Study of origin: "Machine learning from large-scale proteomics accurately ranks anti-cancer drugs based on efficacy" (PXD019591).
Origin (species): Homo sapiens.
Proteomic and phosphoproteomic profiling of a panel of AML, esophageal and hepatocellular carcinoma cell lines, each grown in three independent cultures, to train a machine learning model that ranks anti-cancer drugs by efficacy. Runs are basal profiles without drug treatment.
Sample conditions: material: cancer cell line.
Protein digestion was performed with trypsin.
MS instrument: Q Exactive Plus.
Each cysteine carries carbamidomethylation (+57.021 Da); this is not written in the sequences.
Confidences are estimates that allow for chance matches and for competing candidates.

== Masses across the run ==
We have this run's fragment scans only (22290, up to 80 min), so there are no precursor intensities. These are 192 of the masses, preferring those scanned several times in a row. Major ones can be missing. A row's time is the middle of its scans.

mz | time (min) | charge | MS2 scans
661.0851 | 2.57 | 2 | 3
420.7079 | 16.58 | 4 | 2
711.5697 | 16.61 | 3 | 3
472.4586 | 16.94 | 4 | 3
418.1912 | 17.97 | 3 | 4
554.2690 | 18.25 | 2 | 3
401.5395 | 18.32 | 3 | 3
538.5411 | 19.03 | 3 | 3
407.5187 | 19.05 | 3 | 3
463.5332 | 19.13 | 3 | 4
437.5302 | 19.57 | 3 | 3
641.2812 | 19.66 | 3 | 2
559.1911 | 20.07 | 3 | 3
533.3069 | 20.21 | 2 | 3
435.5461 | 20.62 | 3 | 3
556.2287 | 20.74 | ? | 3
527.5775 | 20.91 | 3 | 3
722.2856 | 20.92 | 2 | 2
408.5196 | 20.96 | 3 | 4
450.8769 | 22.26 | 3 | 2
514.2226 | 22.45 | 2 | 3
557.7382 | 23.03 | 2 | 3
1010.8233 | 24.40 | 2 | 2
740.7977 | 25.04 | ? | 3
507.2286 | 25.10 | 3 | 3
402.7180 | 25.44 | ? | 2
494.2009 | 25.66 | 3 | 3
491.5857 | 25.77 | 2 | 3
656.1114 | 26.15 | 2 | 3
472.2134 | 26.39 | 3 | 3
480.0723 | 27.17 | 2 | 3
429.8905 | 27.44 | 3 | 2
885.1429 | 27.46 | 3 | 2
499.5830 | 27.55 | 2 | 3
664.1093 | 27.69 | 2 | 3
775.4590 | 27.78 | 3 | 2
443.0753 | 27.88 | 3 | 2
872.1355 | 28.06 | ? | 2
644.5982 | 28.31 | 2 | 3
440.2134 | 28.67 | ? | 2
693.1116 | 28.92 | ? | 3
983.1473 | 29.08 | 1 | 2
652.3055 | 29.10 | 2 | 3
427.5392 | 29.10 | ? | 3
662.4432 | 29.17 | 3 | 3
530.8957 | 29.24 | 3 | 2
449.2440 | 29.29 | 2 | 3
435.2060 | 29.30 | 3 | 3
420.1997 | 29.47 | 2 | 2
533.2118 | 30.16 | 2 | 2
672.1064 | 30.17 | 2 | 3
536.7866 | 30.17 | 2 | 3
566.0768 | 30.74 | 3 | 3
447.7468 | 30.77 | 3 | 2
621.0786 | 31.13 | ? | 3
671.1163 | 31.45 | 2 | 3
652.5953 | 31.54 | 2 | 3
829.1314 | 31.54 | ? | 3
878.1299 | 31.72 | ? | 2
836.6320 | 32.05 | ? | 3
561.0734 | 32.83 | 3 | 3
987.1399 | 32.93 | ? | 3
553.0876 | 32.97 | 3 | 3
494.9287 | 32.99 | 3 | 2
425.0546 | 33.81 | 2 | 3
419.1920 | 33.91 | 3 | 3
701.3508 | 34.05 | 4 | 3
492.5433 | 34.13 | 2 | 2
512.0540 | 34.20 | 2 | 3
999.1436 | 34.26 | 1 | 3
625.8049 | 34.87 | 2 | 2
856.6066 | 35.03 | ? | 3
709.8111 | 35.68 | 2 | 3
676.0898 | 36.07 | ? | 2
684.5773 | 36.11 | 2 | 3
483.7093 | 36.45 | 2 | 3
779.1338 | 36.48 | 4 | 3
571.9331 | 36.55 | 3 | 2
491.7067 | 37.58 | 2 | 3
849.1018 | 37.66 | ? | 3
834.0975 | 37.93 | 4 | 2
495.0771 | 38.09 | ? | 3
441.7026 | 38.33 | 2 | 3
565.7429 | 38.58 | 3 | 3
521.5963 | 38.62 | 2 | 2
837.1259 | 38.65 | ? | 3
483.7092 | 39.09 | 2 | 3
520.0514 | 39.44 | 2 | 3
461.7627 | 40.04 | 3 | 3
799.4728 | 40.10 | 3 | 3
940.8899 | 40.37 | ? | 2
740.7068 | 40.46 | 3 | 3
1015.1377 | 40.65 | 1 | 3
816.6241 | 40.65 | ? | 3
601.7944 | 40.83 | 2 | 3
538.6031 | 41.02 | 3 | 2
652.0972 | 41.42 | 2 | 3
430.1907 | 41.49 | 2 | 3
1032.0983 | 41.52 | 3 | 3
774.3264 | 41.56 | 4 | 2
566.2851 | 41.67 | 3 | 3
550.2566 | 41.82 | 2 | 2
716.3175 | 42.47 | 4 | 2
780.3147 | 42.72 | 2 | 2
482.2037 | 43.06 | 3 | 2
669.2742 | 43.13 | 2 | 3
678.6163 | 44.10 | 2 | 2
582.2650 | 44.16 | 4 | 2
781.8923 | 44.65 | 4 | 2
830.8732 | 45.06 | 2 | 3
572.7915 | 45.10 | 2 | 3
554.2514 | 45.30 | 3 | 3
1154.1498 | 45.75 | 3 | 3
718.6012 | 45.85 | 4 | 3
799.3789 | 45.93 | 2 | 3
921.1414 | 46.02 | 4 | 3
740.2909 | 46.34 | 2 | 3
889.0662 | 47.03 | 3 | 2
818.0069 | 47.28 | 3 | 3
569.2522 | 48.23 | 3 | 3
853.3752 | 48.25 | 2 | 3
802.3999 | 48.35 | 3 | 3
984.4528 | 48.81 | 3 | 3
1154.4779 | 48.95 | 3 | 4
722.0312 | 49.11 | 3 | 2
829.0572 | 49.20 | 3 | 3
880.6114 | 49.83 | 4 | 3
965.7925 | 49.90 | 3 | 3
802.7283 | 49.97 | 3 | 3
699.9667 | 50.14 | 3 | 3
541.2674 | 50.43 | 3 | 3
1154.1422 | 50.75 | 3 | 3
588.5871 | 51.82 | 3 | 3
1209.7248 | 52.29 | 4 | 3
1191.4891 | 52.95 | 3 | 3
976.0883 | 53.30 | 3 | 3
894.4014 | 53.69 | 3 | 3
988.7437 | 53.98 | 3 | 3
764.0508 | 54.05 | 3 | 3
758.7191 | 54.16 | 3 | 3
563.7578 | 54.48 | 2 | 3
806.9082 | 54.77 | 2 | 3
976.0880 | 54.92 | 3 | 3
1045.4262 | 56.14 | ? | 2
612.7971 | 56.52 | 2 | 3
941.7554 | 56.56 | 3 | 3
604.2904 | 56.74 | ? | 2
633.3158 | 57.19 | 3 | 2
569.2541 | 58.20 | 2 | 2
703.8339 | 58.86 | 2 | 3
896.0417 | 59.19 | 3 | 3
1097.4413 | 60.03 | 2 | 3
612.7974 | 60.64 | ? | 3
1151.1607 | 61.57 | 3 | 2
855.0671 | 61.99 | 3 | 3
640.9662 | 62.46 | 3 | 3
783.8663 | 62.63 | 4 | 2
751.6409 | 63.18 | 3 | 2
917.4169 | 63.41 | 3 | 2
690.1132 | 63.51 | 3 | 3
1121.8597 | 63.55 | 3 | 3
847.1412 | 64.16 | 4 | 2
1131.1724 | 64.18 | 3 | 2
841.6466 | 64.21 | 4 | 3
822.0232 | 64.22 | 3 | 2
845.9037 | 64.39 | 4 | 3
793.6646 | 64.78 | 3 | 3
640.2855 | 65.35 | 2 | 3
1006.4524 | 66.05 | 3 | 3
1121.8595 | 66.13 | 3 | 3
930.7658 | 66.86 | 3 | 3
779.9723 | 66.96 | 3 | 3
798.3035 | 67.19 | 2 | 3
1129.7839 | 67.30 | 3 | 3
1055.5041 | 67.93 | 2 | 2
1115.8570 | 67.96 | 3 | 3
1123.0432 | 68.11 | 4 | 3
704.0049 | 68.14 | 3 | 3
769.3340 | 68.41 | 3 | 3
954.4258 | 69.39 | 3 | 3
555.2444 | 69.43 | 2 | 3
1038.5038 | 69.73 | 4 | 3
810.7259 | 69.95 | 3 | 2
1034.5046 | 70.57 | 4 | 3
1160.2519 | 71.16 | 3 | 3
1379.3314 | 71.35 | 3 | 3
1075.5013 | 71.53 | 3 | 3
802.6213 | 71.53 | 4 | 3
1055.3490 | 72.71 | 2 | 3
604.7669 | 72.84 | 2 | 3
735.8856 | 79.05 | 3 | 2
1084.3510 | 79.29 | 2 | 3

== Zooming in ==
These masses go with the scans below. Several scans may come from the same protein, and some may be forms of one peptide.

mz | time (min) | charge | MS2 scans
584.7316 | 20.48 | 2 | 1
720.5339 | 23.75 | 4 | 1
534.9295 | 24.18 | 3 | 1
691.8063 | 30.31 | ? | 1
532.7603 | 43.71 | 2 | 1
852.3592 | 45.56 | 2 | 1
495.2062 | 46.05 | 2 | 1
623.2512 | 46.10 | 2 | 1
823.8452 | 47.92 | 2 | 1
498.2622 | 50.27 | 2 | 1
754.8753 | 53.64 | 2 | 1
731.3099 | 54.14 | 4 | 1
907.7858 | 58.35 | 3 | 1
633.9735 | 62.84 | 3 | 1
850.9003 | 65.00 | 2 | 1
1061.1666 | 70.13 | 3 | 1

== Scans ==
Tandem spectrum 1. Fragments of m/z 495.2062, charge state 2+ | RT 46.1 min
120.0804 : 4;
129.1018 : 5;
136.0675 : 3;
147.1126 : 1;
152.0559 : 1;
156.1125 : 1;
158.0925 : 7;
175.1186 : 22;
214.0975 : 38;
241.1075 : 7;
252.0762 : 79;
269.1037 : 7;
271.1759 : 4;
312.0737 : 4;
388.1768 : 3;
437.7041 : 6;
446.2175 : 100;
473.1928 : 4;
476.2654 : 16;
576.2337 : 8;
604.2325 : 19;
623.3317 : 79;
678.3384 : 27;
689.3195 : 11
Candidate: no reliable match

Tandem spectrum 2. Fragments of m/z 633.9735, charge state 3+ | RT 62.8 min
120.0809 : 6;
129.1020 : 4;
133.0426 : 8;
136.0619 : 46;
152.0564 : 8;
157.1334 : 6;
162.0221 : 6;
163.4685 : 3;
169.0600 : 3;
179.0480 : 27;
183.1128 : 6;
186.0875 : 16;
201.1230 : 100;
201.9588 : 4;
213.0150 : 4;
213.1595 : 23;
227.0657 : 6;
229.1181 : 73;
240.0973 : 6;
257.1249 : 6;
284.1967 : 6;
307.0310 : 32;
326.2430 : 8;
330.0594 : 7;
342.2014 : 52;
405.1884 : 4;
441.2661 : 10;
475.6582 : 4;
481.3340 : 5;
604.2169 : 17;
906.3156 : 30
Candidate: DILVLAAGQLGNMHSSNC (90%)
Protein: LIX1-like protein (LIX1L, Q8IVB5)
Fragment assignments: 133.0426 immonium C(cam), 179.0480 y1, 186.0875 internal GQ, 201.1230 a2, 213.1595 internal LV, 229.1181 b2, 257.1249 internal AGQ, 284.1967 internal VLA, 326.2430 internal ILV, 342.2014 b3, 441.2661 b4, 604.2169 y5, 906.3156 y8

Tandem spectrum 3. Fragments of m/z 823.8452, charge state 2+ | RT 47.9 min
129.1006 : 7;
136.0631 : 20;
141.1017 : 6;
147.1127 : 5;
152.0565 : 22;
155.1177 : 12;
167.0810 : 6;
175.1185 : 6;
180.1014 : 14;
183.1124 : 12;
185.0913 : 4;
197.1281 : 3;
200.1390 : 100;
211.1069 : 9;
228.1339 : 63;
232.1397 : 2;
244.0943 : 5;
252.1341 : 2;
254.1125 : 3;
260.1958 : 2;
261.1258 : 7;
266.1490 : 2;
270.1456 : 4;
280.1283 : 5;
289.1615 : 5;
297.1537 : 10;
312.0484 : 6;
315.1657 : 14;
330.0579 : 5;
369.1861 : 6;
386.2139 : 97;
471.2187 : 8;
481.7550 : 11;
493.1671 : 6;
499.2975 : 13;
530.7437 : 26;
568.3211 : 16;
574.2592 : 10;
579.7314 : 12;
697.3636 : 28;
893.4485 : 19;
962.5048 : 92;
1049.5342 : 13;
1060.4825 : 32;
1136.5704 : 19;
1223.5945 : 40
Candidate: NISSSPS(+79.97)VES(+79.97)LPGGR (98%)
Protein: TBC1 domain family member 5 (TBC1D5, Q92609)
Fragment assignments: 167.0810 internal SP-H2O, 175.1185 y1, 185.0913 internal SP, 200.1390 a2, 211.1069 b2-NH3, 228.1339 b2, 232.1397 y2, 289.1615 y3, 297.1537 b3-H2O, 315.1657 b3, 369.1861 y4-NH3, 386.2139 y4, 471.2187 b5-H2O, 493.1671 internal PS(+79.97)VE, 499.2975 y5, 530.7437 y10-H3PO4++, 568.3211 y6-H3PO4, 574.2592 y11-H3PO4++, 579.7314 y10++, 697.3636 y7-H3PO4, 1060.4825 y10-H3PO4

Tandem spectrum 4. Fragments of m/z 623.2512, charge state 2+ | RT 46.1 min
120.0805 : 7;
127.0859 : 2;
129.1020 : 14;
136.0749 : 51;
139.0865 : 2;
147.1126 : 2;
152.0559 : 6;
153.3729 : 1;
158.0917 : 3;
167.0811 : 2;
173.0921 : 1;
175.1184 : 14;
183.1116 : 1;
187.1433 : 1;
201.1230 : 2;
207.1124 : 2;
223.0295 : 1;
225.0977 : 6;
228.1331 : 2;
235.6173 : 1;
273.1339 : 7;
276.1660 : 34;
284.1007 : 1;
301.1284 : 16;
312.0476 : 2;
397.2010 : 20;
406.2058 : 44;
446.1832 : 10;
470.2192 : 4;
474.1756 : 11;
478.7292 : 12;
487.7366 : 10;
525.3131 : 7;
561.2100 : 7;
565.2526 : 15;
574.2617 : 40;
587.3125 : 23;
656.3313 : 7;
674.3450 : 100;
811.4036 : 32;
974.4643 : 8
Candidate: (+42.01)-MYHSLS(+79.97)ETR (95%)
Protein: TBC1 domain family member 5 (TBC1D5, Q92609)
Fragment assignments: 136.0749 immonium Y, 158.0917 y1-NH3, 175.1184 y1, 183.1116 internal SL-H2O, 201.1230 internal SL, 225.0977 internal HS, 273.1339 internal YH-CO, 276.1660 y2, 301.1284 internal YH, 406.2058 y7-H3PO4++, 446.1832 a3, 474.1756 b3, 487.7366 y8-H3PO4++, 561.2100 b4, 574.2617 parent-H3PO4++, 587.3125 y5-H3PO4, 674.3450 y6-H3PO4, 811.4036 y7-H3PO4, 974.4643 y8-H3PO4

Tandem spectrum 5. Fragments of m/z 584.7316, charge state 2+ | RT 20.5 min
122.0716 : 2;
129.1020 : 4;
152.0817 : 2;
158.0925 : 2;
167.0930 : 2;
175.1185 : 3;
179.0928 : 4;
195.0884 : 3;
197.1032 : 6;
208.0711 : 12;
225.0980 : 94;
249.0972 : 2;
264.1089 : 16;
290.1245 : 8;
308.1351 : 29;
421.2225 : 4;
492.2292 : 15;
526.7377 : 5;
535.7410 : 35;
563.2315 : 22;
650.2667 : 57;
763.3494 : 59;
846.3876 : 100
Candidate: SHT(+79.97)LSGGCGGR (99%)
Protein: Insulin receptor substrate 2 (IRS2, Q9Y4H2)
Fragment assignments: 158.0925 y1-NH3, 175.1185 y1, 197.1032 a2, 225.0980 b2, 308.1351 b3-H3PO4, 421.2225 b4-H3PO4, 492.2292 y10-H3PO4++, 535.7410 parent-H3PO4++, 563.2315 y6, 650.2667 y7, 763.3494 y8, 846.3876 y9-H3PO4

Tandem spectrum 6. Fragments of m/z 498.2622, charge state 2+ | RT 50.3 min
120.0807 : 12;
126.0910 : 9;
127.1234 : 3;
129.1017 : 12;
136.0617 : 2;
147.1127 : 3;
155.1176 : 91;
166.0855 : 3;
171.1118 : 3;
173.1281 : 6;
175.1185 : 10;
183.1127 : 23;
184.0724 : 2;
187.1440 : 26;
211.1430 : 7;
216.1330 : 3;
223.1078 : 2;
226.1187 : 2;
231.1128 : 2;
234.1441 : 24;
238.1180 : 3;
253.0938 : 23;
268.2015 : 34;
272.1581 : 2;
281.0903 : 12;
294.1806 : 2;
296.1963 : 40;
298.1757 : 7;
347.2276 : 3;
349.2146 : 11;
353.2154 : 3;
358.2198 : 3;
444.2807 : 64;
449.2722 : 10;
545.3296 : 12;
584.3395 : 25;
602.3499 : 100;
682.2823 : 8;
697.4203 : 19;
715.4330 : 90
Candidate: S(+79.97)ILGTPLSK (99%)
Protein: Myotubularin-related protein 10 (MTMR10, Q9NXD2)
Fragment assignments: 129.1017 y1-H2O, 147.1127 y1, 171.1118 internal LG, 183.1127 b2-H3PO4, 211.1430 internal PL, 216.1330 y2-H2O, 234.1441 y2, 253.0938 a2, 272.1581 internal LGT, 281.0903 b2, 296.1963 b3-H3PO4, 298.1757 internal PLS, 347.2276 y3, 349.2146 y7-H2O++, 353.2154 b4-H3PO4, 358.2198 y7++, 444.2807 y4, 449.2722 parent-H3PO4++, 545.3296 y5, 584.3395 y6-H2O, 602.3499 y6, 697.4203 y7-H2O, 715.4330 y7

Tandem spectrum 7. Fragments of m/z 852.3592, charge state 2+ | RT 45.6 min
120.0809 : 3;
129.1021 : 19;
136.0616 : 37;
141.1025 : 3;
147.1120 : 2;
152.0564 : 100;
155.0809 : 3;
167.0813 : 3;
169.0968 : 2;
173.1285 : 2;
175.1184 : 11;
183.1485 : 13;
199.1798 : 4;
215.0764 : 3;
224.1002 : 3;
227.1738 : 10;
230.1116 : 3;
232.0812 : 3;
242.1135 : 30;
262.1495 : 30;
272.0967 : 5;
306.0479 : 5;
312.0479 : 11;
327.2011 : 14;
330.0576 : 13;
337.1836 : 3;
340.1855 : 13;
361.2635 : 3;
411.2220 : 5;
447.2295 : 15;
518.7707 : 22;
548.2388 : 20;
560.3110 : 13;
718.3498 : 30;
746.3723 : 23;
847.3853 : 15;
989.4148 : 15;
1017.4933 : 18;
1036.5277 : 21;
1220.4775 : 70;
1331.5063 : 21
Candidate: SGPLEACY(+79.97)GELGQSR (99%)
Protein: Myotubularin-related protein 10 (MTMR10, Q9NXD2)
Fragment assignments: 175.1184 y1, 224.1002 b3-H2O, 242.1135 b3, 262.1495 y2, 337.1836 b4-H2O, 340.1855 internal PLE, 411.2220 internal PLEA, 447.2295 y4, 560.3110 y5, 746.3723 y7, 989.4148 y8, 1220.4775 y10, 1331.5063 y11-H2O

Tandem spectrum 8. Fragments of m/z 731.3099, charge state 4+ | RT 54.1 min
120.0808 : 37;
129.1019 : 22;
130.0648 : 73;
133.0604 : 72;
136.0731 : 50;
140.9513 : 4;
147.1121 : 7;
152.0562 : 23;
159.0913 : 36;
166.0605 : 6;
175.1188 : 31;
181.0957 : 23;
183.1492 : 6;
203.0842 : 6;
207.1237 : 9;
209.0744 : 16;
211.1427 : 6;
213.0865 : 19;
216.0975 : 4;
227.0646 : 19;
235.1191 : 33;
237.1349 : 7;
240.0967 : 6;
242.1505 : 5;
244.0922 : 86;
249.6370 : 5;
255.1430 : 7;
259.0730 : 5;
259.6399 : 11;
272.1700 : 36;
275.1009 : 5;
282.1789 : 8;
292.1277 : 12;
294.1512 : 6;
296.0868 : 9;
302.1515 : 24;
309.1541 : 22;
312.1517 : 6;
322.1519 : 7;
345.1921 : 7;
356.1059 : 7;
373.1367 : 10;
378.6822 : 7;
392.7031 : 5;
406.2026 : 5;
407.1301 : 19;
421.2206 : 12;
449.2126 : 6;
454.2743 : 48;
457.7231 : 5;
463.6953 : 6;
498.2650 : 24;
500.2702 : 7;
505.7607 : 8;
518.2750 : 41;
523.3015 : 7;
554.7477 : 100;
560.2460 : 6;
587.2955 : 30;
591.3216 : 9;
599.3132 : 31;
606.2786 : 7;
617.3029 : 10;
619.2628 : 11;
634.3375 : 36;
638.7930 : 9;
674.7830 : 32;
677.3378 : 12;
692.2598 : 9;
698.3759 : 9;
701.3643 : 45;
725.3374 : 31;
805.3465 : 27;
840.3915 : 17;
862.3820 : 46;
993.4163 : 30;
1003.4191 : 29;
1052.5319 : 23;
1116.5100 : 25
Candidate: DQEPDVHYDFEPHVSANAWS(+79.97)PVM(+15.99)R (90%)
Protein: Rho GTPase-activating protein 45 (ARHGAP45, Q92619)
Fragment assignments: 120.0808 immonium F, 136.0731 immonium Y, 159.0913 immonium W, 175.1188 y1, 216.0975 a2, 227.0646 b2-NH3, 244.0922 b2, 259.6399 y4++, 294.1512 y5-H3PO4++, 322.1519 y2, 356.1059 b3-NH3, 373.1367 b3, 421.2206 y3, 449.2126 internal PDVH, 454.2743 y4-CH4SO, 518.2750 y4, 587.2955 y5-H3PO4, 805.3465 b13++, 1116.5100 y10-H3PO4

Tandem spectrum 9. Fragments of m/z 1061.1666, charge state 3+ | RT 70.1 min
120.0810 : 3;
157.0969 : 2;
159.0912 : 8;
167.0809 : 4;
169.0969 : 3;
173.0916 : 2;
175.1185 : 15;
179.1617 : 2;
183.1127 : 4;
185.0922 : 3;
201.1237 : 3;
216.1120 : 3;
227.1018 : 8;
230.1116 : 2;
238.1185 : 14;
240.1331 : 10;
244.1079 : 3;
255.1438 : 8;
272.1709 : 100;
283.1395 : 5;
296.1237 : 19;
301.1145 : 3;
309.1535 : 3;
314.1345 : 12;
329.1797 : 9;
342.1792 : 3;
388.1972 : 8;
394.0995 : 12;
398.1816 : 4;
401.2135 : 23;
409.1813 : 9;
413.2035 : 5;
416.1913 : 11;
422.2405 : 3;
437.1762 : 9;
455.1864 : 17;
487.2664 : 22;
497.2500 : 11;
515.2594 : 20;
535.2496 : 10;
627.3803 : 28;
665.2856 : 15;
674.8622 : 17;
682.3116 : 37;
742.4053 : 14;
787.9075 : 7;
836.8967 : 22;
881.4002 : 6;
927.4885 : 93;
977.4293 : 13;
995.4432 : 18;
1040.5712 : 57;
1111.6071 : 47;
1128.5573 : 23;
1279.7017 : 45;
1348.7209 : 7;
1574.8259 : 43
Candidate: VTAGWPSEPGQGDLNPES(+79.97)PAALGQDLLEPR (99%)
Protein: Ras-responsive element-binding protein 1 (RREB1, Q92766)
Fragment assignments: 157.0969 internal PS-CO, 159.0912 immonium W, 167.0809 internal PS-H2O, 169.0969 internal PA, 173.0916 internal TA, 175.1185 y1, 183.1127 b2-H2O, 185.0922 internal PS, 201.1237 b2, 216.1120 internal GW-CO, 227.1018 internal EP, 230.1116 internal TAG, 240.1331 internal PAA, 244.1079 internal GW, 255.1438 y2-NH3, 272.1709 y2, 283.1395 internal PGQ, 296.1237 internal PSE-H2O, 301.1145 internal QGD, 314.1345 internal PSE, 329.1797 b4, 394.0995 internal PES(+79.97), 401.2135 y3, 416.1913 internal TAGW, 455.1864 internal PGQGD, 487.2664 a5, 497.2500 b5-H2O, 515.2594 b5, 627.3803 y5, 674.8622 y13-H3PO4++, 742.4053 y6, 787.9075 y15-H3PO4++, 836.8967 y15++, 927.4885 y8, 1040.5712 y9, 1111.6071 y10, 1128.5573 y22-H3PO4++, 1279.7017 y12, 1348.7209 y13-H3PO4, 1574.8259 y15-H3PO4

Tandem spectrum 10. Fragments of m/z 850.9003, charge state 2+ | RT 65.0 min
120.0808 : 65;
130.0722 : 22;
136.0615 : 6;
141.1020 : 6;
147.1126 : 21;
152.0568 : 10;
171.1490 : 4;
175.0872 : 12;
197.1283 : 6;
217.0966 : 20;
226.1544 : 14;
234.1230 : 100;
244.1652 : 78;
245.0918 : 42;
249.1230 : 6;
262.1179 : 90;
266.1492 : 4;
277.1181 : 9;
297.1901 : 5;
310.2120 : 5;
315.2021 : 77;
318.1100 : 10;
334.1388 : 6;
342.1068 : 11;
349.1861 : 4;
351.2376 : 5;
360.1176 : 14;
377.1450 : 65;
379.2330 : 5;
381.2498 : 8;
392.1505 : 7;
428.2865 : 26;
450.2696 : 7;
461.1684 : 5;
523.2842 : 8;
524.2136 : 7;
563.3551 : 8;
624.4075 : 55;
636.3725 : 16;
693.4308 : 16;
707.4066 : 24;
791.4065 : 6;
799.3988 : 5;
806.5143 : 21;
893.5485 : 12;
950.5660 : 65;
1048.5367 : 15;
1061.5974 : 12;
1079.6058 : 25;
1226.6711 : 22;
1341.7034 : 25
Candidate: NFDFEGSLS(+79.97)PVIAPK (99%)
Protein: Anaphase-promoting complex subunit 1 (ANAPC1, Q9H1A4)
Fragment assignments: 120.0808 immonium F, 147.1126 y1, 197.1283 internal PV, 226.1544 y2-H2O, 234.1230 a2, 244.1652 y2, 245.0918 b2-NH3, 249.1230 internal FE-CO, 262.1179 b2, 277.1181 internal FE, 297.1901 y3-H2O, 310.2120 internal PVI, 315.2021 y3, 334.1388 internal FEG, 360.1176 b3-NH3, 377.1450 b3, 381.2498 internal PVIA, 428.2865 y4, 524.2136 b4, 624.4075 y6, 693.4308 y7-H3PO4, 791.4065 y7, 806.5143 y8-H3PO4, 893.5485 y9-H3PO4, 950.5660 y10-H3PO4, 1048.5367 y10, 1079.6058 y11-H3PO4, 1226.6711 y12-H3PO4, 1341.7034 y13-H3PO4

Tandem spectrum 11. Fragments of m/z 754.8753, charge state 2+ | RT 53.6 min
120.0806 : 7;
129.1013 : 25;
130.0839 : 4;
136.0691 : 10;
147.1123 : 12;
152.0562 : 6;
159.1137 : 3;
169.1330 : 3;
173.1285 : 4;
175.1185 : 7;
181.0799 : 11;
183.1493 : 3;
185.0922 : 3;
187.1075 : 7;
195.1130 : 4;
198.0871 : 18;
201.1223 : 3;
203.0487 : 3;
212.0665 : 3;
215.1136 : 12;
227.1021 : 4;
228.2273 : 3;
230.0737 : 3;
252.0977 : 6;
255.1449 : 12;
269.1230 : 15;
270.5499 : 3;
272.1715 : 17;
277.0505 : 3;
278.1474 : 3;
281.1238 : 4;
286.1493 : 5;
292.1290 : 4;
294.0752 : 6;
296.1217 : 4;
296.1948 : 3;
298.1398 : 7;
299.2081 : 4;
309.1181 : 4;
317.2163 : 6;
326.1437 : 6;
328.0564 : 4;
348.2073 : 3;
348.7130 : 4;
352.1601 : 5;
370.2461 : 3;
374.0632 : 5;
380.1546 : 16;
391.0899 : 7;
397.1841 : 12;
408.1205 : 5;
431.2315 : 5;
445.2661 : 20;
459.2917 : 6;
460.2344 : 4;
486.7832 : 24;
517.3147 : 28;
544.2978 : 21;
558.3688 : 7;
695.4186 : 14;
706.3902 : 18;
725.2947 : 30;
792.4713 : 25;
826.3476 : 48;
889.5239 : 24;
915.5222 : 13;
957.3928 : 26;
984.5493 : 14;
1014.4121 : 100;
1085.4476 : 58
Candidate: (-17.03)-QIVDT(+79.97)PPHVAAGLK (99%)
Protein: Splicing factor 45 (RBM17, Q96I25)
Fragment assignments: 129.1013 y1-H2O, 130.0839 y1-NH3, 147.1123 y1, 296.1948 a3, 299.2081 y3-H2O, 317.2163 y3, 370.2461 y4-H2O, 445.2661 y9++, 459.2917 y5, 486.7832 y10-H3PO4++, 544.2978 y11-H3PO4++, 695.4186 y7, 792.4713 y8, 889.5239 y9

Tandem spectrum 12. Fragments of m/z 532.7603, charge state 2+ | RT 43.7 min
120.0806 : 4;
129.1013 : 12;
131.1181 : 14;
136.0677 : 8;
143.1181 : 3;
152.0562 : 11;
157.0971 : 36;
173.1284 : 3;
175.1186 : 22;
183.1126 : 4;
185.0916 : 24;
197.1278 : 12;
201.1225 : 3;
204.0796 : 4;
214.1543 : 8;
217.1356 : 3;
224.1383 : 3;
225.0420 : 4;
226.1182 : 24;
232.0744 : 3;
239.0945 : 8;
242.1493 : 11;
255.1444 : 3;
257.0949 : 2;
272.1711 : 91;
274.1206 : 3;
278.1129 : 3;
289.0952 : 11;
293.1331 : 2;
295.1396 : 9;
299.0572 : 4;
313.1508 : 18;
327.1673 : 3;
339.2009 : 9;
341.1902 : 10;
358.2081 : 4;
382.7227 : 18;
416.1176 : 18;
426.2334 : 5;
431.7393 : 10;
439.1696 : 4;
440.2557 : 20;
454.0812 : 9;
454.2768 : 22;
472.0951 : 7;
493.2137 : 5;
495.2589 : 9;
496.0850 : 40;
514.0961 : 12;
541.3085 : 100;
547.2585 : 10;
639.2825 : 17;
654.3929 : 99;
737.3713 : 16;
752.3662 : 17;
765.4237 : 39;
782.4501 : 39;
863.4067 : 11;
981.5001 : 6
Candidate: SPQLSLS(+79.97)PR (99%)
Protein: Protein Wiz (WIZ, O95785)
Fragment assignments: 157.0971 a2, 173.1284 internal LS-CO, 175.1186 y1, 183.1126 internal LS-H2O, 185.0916 b2, 201.1225 internal LS, 214.1543 internal QL-CO, 226.1182 internal PQ, 242.1493 internal QL, 255.1444 y2-NH3, 272.1711 y2, 295.1396 b3-H2O, 313.1508 b3, 339.2009 internal PQL, 341.1902 y3-H3PO4, 426.2334 b4, 439.1696 y3, 440.2557 y8-H3PO4++, 454.2768 y4-H3PO4, 495.2589 b5-H2O, 541.3085 y5-H3PO4, 639.2825 y5, 654.3929 y6-H3PO4, 752.3662 y6, 782.4501 y7-H3PO4, 863.4067 y7-NH3

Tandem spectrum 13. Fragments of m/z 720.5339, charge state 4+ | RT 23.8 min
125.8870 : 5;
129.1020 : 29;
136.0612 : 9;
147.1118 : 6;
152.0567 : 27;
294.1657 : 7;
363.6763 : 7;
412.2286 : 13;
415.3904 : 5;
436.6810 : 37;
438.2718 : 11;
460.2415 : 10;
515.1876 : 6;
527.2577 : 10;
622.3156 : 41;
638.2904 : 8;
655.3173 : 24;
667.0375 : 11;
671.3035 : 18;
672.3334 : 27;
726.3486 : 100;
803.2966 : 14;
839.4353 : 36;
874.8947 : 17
Candidate: KSDGACDS(+79.97)PSSDKENS(+79.97)SQIAQDHQK (15%); or KSDGACDS(+79.97)PS(+79.97)SDKENSSQIAQDHQK (15%); or KSDGACDS(+79.97)PSS(+79.97)DKENSSQIAQDHQK (15%); or KSDGACDS(+79.97)PSSDKENSS(+79.97)QIAQDHQK (10%)
Protein: Tyrosine-protein kinase BAZ1B (BAZ1B, Q9UIG0), if the peptide is right
Fragment assignments, taking the likeliest candidate: 129.1020 y1-H2O, 147.1118 y1, 363.6763 y6++, 412.2286 y3, 527.2577 y4, 638.2904 y5-NH3, 655.3173 y5, 726.3486 y6, 803.2966 b8-H3PO4, 839.4353 y7

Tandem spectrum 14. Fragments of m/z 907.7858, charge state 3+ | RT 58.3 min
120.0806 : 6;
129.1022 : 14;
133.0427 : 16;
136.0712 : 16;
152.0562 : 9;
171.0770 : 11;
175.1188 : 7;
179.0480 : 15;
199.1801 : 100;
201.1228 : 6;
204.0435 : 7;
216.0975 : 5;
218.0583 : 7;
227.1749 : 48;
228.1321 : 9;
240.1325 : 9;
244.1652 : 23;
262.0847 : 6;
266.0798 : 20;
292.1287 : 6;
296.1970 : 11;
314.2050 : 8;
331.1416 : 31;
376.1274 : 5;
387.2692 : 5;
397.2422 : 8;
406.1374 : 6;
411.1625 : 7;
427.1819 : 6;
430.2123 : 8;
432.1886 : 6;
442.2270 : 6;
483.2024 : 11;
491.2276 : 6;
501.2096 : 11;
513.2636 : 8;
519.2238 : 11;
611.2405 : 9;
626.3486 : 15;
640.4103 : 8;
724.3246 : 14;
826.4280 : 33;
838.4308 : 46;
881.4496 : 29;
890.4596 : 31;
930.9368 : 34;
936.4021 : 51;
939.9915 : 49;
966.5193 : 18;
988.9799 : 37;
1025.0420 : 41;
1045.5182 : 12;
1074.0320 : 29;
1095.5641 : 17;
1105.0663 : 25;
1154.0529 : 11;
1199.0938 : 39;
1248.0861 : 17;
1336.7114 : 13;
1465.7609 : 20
Candidate: LLSTCGLVQSVELQEKPDLAES(+79.97)PK (99%)
Protein: Ribosomal RNA-processing protein 7 homolog A (RRP7A, Q9Y3A4)
Fragment assignments: 129.1022 y1-H2O, 133.0427 immonium C(cam), 199.1801 a2, 201.1228 internal LS, 216.0975 internal QS, 218.0583 internal CG, 227.1749 b2, 228.1321 internal VQ, 244.1652 y2, 262.0847 internal TC, 296.1970 b3-H2O, 314.2050 b3, 331.1416 internal CGL, 397.2422 b4-H2O, 406.1374 internal STCG, 411.1625 y3, 430.2123 internal CGLV, 432.1886 internal TCGL, 442.2270 y4-H3PO4, 513.2636 y5-H3PO4, 611.2405 y5, 626.3486 y6-H3PO4, 724.3246 y6, 826.4280 y15-H3PO4++, 838.4308 y8-H3PO4, 890.4596 y16-H3PO4++, 930.9368 y16-NH3++, 936.4021 y8, 939.9915 y17-H3PO4++, 966.5193 y9-H3PO4, 988.9799 y17++, 1025.0420 y19-H3PO4++, 1045.5182 y18++, 1074.0320 y19++, 1095.5641 y10-H3PO4, 1105.0663 y20-H3PO4++, 1154.0529 y20++, 1199.0938 y22-H3PO4++, 1248.0861 y22++, 1336.7114 y12-H3PO4, 1465.7609 y13-H3PO4

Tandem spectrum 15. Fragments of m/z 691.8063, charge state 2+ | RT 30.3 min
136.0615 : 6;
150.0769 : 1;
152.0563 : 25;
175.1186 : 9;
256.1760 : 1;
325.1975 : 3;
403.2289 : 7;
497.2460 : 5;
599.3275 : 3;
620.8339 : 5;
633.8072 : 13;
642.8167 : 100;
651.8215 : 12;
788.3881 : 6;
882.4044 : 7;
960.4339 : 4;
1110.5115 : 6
Candidate: RVS(+79.97)GDAAQDLDR (90%)
Protein: Insulin receptor substrate 2 (IRS2, Q9Y4H2)
Fragment assignments: 175.1186 y1, 256.1760 b2, 325.1975 b3-H3PO4, 403.2289 y3, 497.2460 b5-H3PO4, 642.8167 parent-H3PO4++, 788.3881 y7, 882.4044 b9-H3PO4, 960.4339 y9, 1110.5115 b11-H3PO4

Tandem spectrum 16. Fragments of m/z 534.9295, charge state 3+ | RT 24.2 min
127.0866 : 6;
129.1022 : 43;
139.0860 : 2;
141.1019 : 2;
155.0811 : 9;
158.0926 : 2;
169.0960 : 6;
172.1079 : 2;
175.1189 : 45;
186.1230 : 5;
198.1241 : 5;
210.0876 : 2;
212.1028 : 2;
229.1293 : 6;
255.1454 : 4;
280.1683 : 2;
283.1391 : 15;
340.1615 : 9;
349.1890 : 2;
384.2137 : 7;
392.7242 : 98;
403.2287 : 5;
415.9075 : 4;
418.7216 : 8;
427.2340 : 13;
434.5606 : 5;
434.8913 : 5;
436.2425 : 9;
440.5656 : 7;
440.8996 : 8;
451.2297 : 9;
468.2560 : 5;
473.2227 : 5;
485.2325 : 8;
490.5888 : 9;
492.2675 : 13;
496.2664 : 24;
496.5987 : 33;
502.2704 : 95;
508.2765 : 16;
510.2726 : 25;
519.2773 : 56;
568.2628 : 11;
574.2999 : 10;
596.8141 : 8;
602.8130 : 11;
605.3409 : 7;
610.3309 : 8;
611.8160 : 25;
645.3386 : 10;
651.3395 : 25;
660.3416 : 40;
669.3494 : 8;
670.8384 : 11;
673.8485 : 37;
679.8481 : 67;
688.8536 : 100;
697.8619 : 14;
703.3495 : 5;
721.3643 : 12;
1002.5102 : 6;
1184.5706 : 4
Candidate: KGPGQPSS(+79.97)PQRLDR (85%); or KGPGQPS(+79.97)SPQRLDR (10%)
Protein: CD2 antigen cytoplasmic tail-binding protein 2 (CD2BP2, O95400)
Fragment assignments, taking the likeliest candidate: 127.0866 internal GP-CO, 155.0811 internal GP, 158.0926 y1-NH3, 169.0960 b2-NH3, 175.1189 y1, 186.1230 b2, 212.1028 internal GPG, 280.1683 y4++, 283.1391 internal PGQ, 340.1615 internal GPGQ, 384.2137 y6-NH3++, 392.7242 y6++, 403.2287 y3, 427.2340 y7-H3PO4++, 451.2297 b5-NH3, 468.2560 b5, 473.2227 y12+++, 502.2704 parent-H3PO4+++, 519.2773 y9-H3PO4++, 568.2628 y9++, 610.3309 internal PQRLD, 611.8160 y11-H3PO4++, 660.3416 y12-H3PO4++, 688.8536 y13-H3PO4++, 721.3643 b8-H3PO4

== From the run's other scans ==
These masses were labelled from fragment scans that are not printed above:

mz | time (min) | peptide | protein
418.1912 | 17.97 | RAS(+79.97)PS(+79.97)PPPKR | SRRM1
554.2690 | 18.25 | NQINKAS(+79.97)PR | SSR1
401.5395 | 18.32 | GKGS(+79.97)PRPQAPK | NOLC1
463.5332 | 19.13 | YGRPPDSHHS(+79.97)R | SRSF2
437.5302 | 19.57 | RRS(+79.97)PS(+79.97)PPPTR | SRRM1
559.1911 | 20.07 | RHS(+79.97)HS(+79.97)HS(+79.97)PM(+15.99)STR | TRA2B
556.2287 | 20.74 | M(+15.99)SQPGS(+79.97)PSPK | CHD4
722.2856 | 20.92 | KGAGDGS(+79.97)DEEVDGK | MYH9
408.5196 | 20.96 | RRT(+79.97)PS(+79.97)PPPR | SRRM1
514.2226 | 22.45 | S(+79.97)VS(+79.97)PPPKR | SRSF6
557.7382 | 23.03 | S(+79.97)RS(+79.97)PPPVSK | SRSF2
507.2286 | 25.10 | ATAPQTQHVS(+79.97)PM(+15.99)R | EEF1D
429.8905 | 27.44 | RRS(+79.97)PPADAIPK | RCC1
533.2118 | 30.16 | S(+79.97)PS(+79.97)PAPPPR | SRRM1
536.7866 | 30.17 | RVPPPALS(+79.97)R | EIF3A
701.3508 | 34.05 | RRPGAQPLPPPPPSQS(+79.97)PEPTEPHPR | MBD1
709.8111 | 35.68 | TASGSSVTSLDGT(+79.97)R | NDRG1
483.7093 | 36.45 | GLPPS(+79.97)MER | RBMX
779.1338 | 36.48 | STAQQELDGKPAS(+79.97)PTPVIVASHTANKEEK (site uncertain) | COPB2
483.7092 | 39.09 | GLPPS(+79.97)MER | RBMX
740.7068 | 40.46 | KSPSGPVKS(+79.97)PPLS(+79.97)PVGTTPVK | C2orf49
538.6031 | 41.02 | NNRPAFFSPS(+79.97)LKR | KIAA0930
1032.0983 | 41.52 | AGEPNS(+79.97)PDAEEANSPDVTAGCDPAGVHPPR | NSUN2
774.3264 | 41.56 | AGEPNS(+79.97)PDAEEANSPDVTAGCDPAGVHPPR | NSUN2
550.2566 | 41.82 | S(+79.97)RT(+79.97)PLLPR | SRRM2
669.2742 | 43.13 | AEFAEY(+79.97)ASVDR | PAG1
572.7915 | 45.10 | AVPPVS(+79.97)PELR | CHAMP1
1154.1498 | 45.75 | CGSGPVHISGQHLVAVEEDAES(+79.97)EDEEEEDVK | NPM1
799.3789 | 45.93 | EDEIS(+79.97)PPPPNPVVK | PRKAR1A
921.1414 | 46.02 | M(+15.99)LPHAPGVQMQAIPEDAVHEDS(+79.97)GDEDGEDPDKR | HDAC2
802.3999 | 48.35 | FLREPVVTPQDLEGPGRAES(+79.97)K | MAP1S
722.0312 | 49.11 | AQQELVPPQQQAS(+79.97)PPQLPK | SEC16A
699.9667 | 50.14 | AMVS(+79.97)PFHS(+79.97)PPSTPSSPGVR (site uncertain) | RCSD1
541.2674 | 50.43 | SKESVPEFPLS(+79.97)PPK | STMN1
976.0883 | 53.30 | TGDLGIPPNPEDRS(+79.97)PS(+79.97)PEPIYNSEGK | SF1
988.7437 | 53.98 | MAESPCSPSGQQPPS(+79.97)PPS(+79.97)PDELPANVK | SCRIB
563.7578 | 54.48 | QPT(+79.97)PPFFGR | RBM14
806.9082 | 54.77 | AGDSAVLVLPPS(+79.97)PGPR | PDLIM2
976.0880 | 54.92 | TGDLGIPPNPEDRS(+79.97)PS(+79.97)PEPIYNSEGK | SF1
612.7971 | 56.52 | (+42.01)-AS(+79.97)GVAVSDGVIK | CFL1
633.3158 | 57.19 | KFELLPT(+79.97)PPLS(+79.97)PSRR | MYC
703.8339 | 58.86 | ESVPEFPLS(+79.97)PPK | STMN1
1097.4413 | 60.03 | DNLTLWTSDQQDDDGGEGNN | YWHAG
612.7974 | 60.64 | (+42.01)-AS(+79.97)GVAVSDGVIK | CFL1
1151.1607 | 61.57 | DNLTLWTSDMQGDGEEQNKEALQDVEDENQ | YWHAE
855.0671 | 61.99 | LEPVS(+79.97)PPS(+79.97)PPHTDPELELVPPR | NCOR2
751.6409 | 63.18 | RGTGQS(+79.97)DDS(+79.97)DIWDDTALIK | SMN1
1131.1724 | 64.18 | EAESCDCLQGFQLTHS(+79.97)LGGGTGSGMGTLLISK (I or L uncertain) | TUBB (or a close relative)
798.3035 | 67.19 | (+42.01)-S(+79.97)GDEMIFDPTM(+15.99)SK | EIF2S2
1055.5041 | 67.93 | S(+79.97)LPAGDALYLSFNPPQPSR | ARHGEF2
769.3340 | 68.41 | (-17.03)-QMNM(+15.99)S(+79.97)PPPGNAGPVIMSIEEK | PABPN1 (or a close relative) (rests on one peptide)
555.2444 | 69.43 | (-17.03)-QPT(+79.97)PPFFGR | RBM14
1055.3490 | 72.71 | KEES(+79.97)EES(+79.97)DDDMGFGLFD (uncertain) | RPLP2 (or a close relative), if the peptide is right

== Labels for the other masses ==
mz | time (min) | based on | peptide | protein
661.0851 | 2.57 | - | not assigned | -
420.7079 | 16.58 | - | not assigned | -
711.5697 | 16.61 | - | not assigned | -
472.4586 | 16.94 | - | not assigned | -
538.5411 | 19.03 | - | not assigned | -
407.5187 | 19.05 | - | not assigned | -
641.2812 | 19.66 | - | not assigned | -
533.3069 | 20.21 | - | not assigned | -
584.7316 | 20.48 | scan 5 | SHT(+79.97)LSGGCGGR | IRS2
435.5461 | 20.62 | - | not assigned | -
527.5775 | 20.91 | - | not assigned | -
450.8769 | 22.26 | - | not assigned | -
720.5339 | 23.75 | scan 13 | KSDGACDS(+79.97)PSSDKENS(+79.97)SQIAQDHQK (only a guess) | BAZ1B, if the peptide is right
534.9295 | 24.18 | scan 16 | KGPGQPSS(+79.97)PQRLDR (site uncertain) | CD2BP2
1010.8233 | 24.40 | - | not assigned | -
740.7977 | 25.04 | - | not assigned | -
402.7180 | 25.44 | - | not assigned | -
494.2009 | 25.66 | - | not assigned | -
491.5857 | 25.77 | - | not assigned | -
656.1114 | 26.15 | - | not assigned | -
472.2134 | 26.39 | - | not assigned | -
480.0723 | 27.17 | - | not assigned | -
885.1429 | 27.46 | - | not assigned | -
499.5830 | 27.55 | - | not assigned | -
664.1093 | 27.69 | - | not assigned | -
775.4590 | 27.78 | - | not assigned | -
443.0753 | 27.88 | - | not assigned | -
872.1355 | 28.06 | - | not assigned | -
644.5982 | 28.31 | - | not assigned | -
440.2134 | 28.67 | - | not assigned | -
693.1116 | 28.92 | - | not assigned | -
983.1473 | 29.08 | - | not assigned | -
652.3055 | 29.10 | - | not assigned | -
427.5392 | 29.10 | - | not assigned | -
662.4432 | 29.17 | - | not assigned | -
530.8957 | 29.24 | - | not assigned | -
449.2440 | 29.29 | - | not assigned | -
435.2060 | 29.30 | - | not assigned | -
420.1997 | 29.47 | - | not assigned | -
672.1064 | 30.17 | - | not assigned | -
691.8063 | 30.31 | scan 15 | RVS(+79.97)GDAAQDLDR | IRS2
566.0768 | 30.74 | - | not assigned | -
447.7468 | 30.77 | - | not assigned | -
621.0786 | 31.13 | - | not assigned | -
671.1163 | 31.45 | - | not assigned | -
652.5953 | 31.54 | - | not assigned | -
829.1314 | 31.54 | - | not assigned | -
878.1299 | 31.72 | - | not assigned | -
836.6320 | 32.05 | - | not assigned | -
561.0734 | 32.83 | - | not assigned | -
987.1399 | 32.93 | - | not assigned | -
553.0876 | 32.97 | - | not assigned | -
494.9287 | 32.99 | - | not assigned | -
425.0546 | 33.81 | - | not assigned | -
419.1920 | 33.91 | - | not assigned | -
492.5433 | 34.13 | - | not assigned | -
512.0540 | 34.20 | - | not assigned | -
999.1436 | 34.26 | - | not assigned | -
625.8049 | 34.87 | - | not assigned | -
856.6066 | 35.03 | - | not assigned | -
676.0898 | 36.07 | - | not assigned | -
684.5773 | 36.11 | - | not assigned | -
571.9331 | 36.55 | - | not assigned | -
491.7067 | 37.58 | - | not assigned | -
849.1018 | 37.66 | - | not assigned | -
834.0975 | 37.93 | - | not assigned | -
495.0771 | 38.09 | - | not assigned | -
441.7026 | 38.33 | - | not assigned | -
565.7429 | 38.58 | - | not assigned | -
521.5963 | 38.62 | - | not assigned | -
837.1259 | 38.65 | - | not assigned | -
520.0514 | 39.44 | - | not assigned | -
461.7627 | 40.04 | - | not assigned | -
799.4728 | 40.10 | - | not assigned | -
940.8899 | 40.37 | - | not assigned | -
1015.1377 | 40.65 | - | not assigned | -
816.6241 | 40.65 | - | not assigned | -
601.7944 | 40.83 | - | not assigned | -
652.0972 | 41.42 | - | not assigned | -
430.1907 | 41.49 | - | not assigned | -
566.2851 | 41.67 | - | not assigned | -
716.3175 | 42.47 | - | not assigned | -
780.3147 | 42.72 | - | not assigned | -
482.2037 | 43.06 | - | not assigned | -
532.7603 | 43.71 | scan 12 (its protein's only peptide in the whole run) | SPQLSLS(+79.97)PR | WIZ (rests on one peptide)
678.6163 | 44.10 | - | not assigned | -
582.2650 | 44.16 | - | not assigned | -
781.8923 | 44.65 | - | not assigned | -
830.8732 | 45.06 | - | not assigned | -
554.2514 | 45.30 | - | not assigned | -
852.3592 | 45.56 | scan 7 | SGPLEACY(+79.97)GELGQSR | MTMR10
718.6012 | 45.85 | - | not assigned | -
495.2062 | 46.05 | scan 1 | not assigned | -
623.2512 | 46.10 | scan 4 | (+42.01)-MYHSLS(+79.97)ETR | TBC1D5
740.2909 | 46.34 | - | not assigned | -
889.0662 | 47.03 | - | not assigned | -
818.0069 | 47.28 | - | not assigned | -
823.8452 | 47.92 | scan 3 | NISSSPS(+79.97)VES(+79.97)LPGGR | TBC1D5
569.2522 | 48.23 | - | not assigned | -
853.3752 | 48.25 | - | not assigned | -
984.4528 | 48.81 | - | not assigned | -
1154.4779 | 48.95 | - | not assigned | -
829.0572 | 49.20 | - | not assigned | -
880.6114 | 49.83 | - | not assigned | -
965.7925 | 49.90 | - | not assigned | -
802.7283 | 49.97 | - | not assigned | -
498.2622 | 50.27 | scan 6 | S(+79.97)ILGTPLSK | MTMR10
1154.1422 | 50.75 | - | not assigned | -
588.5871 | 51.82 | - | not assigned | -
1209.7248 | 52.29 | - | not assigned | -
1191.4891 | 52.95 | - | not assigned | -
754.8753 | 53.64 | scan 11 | (-17.03)-QIVDT(+79.97)PPHVAAGLK | RBM17
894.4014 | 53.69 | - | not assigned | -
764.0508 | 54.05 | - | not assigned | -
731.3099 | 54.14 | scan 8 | DQEPDVHYDFEPHVSANAWS(+79.97)PVM(+15.99)R | ARHGAP45
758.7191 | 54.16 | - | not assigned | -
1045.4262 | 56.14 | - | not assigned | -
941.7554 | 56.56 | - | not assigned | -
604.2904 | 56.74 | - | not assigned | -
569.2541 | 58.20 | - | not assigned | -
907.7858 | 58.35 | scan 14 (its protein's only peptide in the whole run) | LLSTCGLVQSVELQEKPDLAES(+79.97)PK | RRP7A (rests on one peptide)
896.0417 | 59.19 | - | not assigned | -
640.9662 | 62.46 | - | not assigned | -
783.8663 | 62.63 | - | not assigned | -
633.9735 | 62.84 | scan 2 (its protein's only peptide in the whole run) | DILVLAAGQLGNMHSSNC | LIX1L (rests on one peptide)
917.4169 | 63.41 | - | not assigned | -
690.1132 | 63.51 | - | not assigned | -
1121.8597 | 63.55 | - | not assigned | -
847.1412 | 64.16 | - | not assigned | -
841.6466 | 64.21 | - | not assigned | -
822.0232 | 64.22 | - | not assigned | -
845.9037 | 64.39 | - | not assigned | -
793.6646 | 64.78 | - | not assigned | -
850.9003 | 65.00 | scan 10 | NFDFEGSLS(+79.97)PVIAPK | ANAPC1
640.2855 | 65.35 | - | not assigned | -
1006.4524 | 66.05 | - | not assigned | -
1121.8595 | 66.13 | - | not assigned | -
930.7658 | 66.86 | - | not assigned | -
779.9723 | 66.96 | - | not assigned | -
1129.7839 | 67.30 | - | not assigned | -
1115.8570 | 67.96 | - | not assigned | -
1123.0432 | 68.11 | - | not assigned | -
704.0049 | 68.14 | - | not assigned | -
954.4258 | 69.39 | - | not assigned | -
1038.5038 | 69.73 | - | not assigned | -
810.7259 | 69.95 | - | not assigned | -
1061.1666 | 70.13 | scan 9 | VTAGWPSEPGQGDLNPES(+79.97)PAALGQDLLEPR | RREB1
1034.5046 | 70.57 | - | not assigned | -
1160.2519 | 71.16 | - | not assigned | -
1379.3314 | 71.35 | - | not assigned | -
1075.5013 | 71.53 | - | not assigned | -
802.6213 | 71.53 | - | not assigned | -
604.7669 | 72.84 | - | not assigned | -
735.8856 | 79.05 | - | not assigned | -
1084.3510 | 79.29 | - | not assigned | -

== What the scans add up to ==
- Scans 3 and 4: 2 peptides of TBC1 domain family member 5 (TBC1D5, Q92609). These scans cover residues 1-9 and 535-549 of its 795 residues.
- Scans 5 and 15: 2 peptides of Insulin receptor substrate 2 (IRS2, Q9Y4H2). These scans cover residues 402-412 and 558-569 of its 1338 residues.
- Scans 6 and 7: 2 peptides of Myotubularin-related protein 10 (MTMR10, Q9NXD2). These scans cover residues 701-715 and 751-759 of its 777 residues.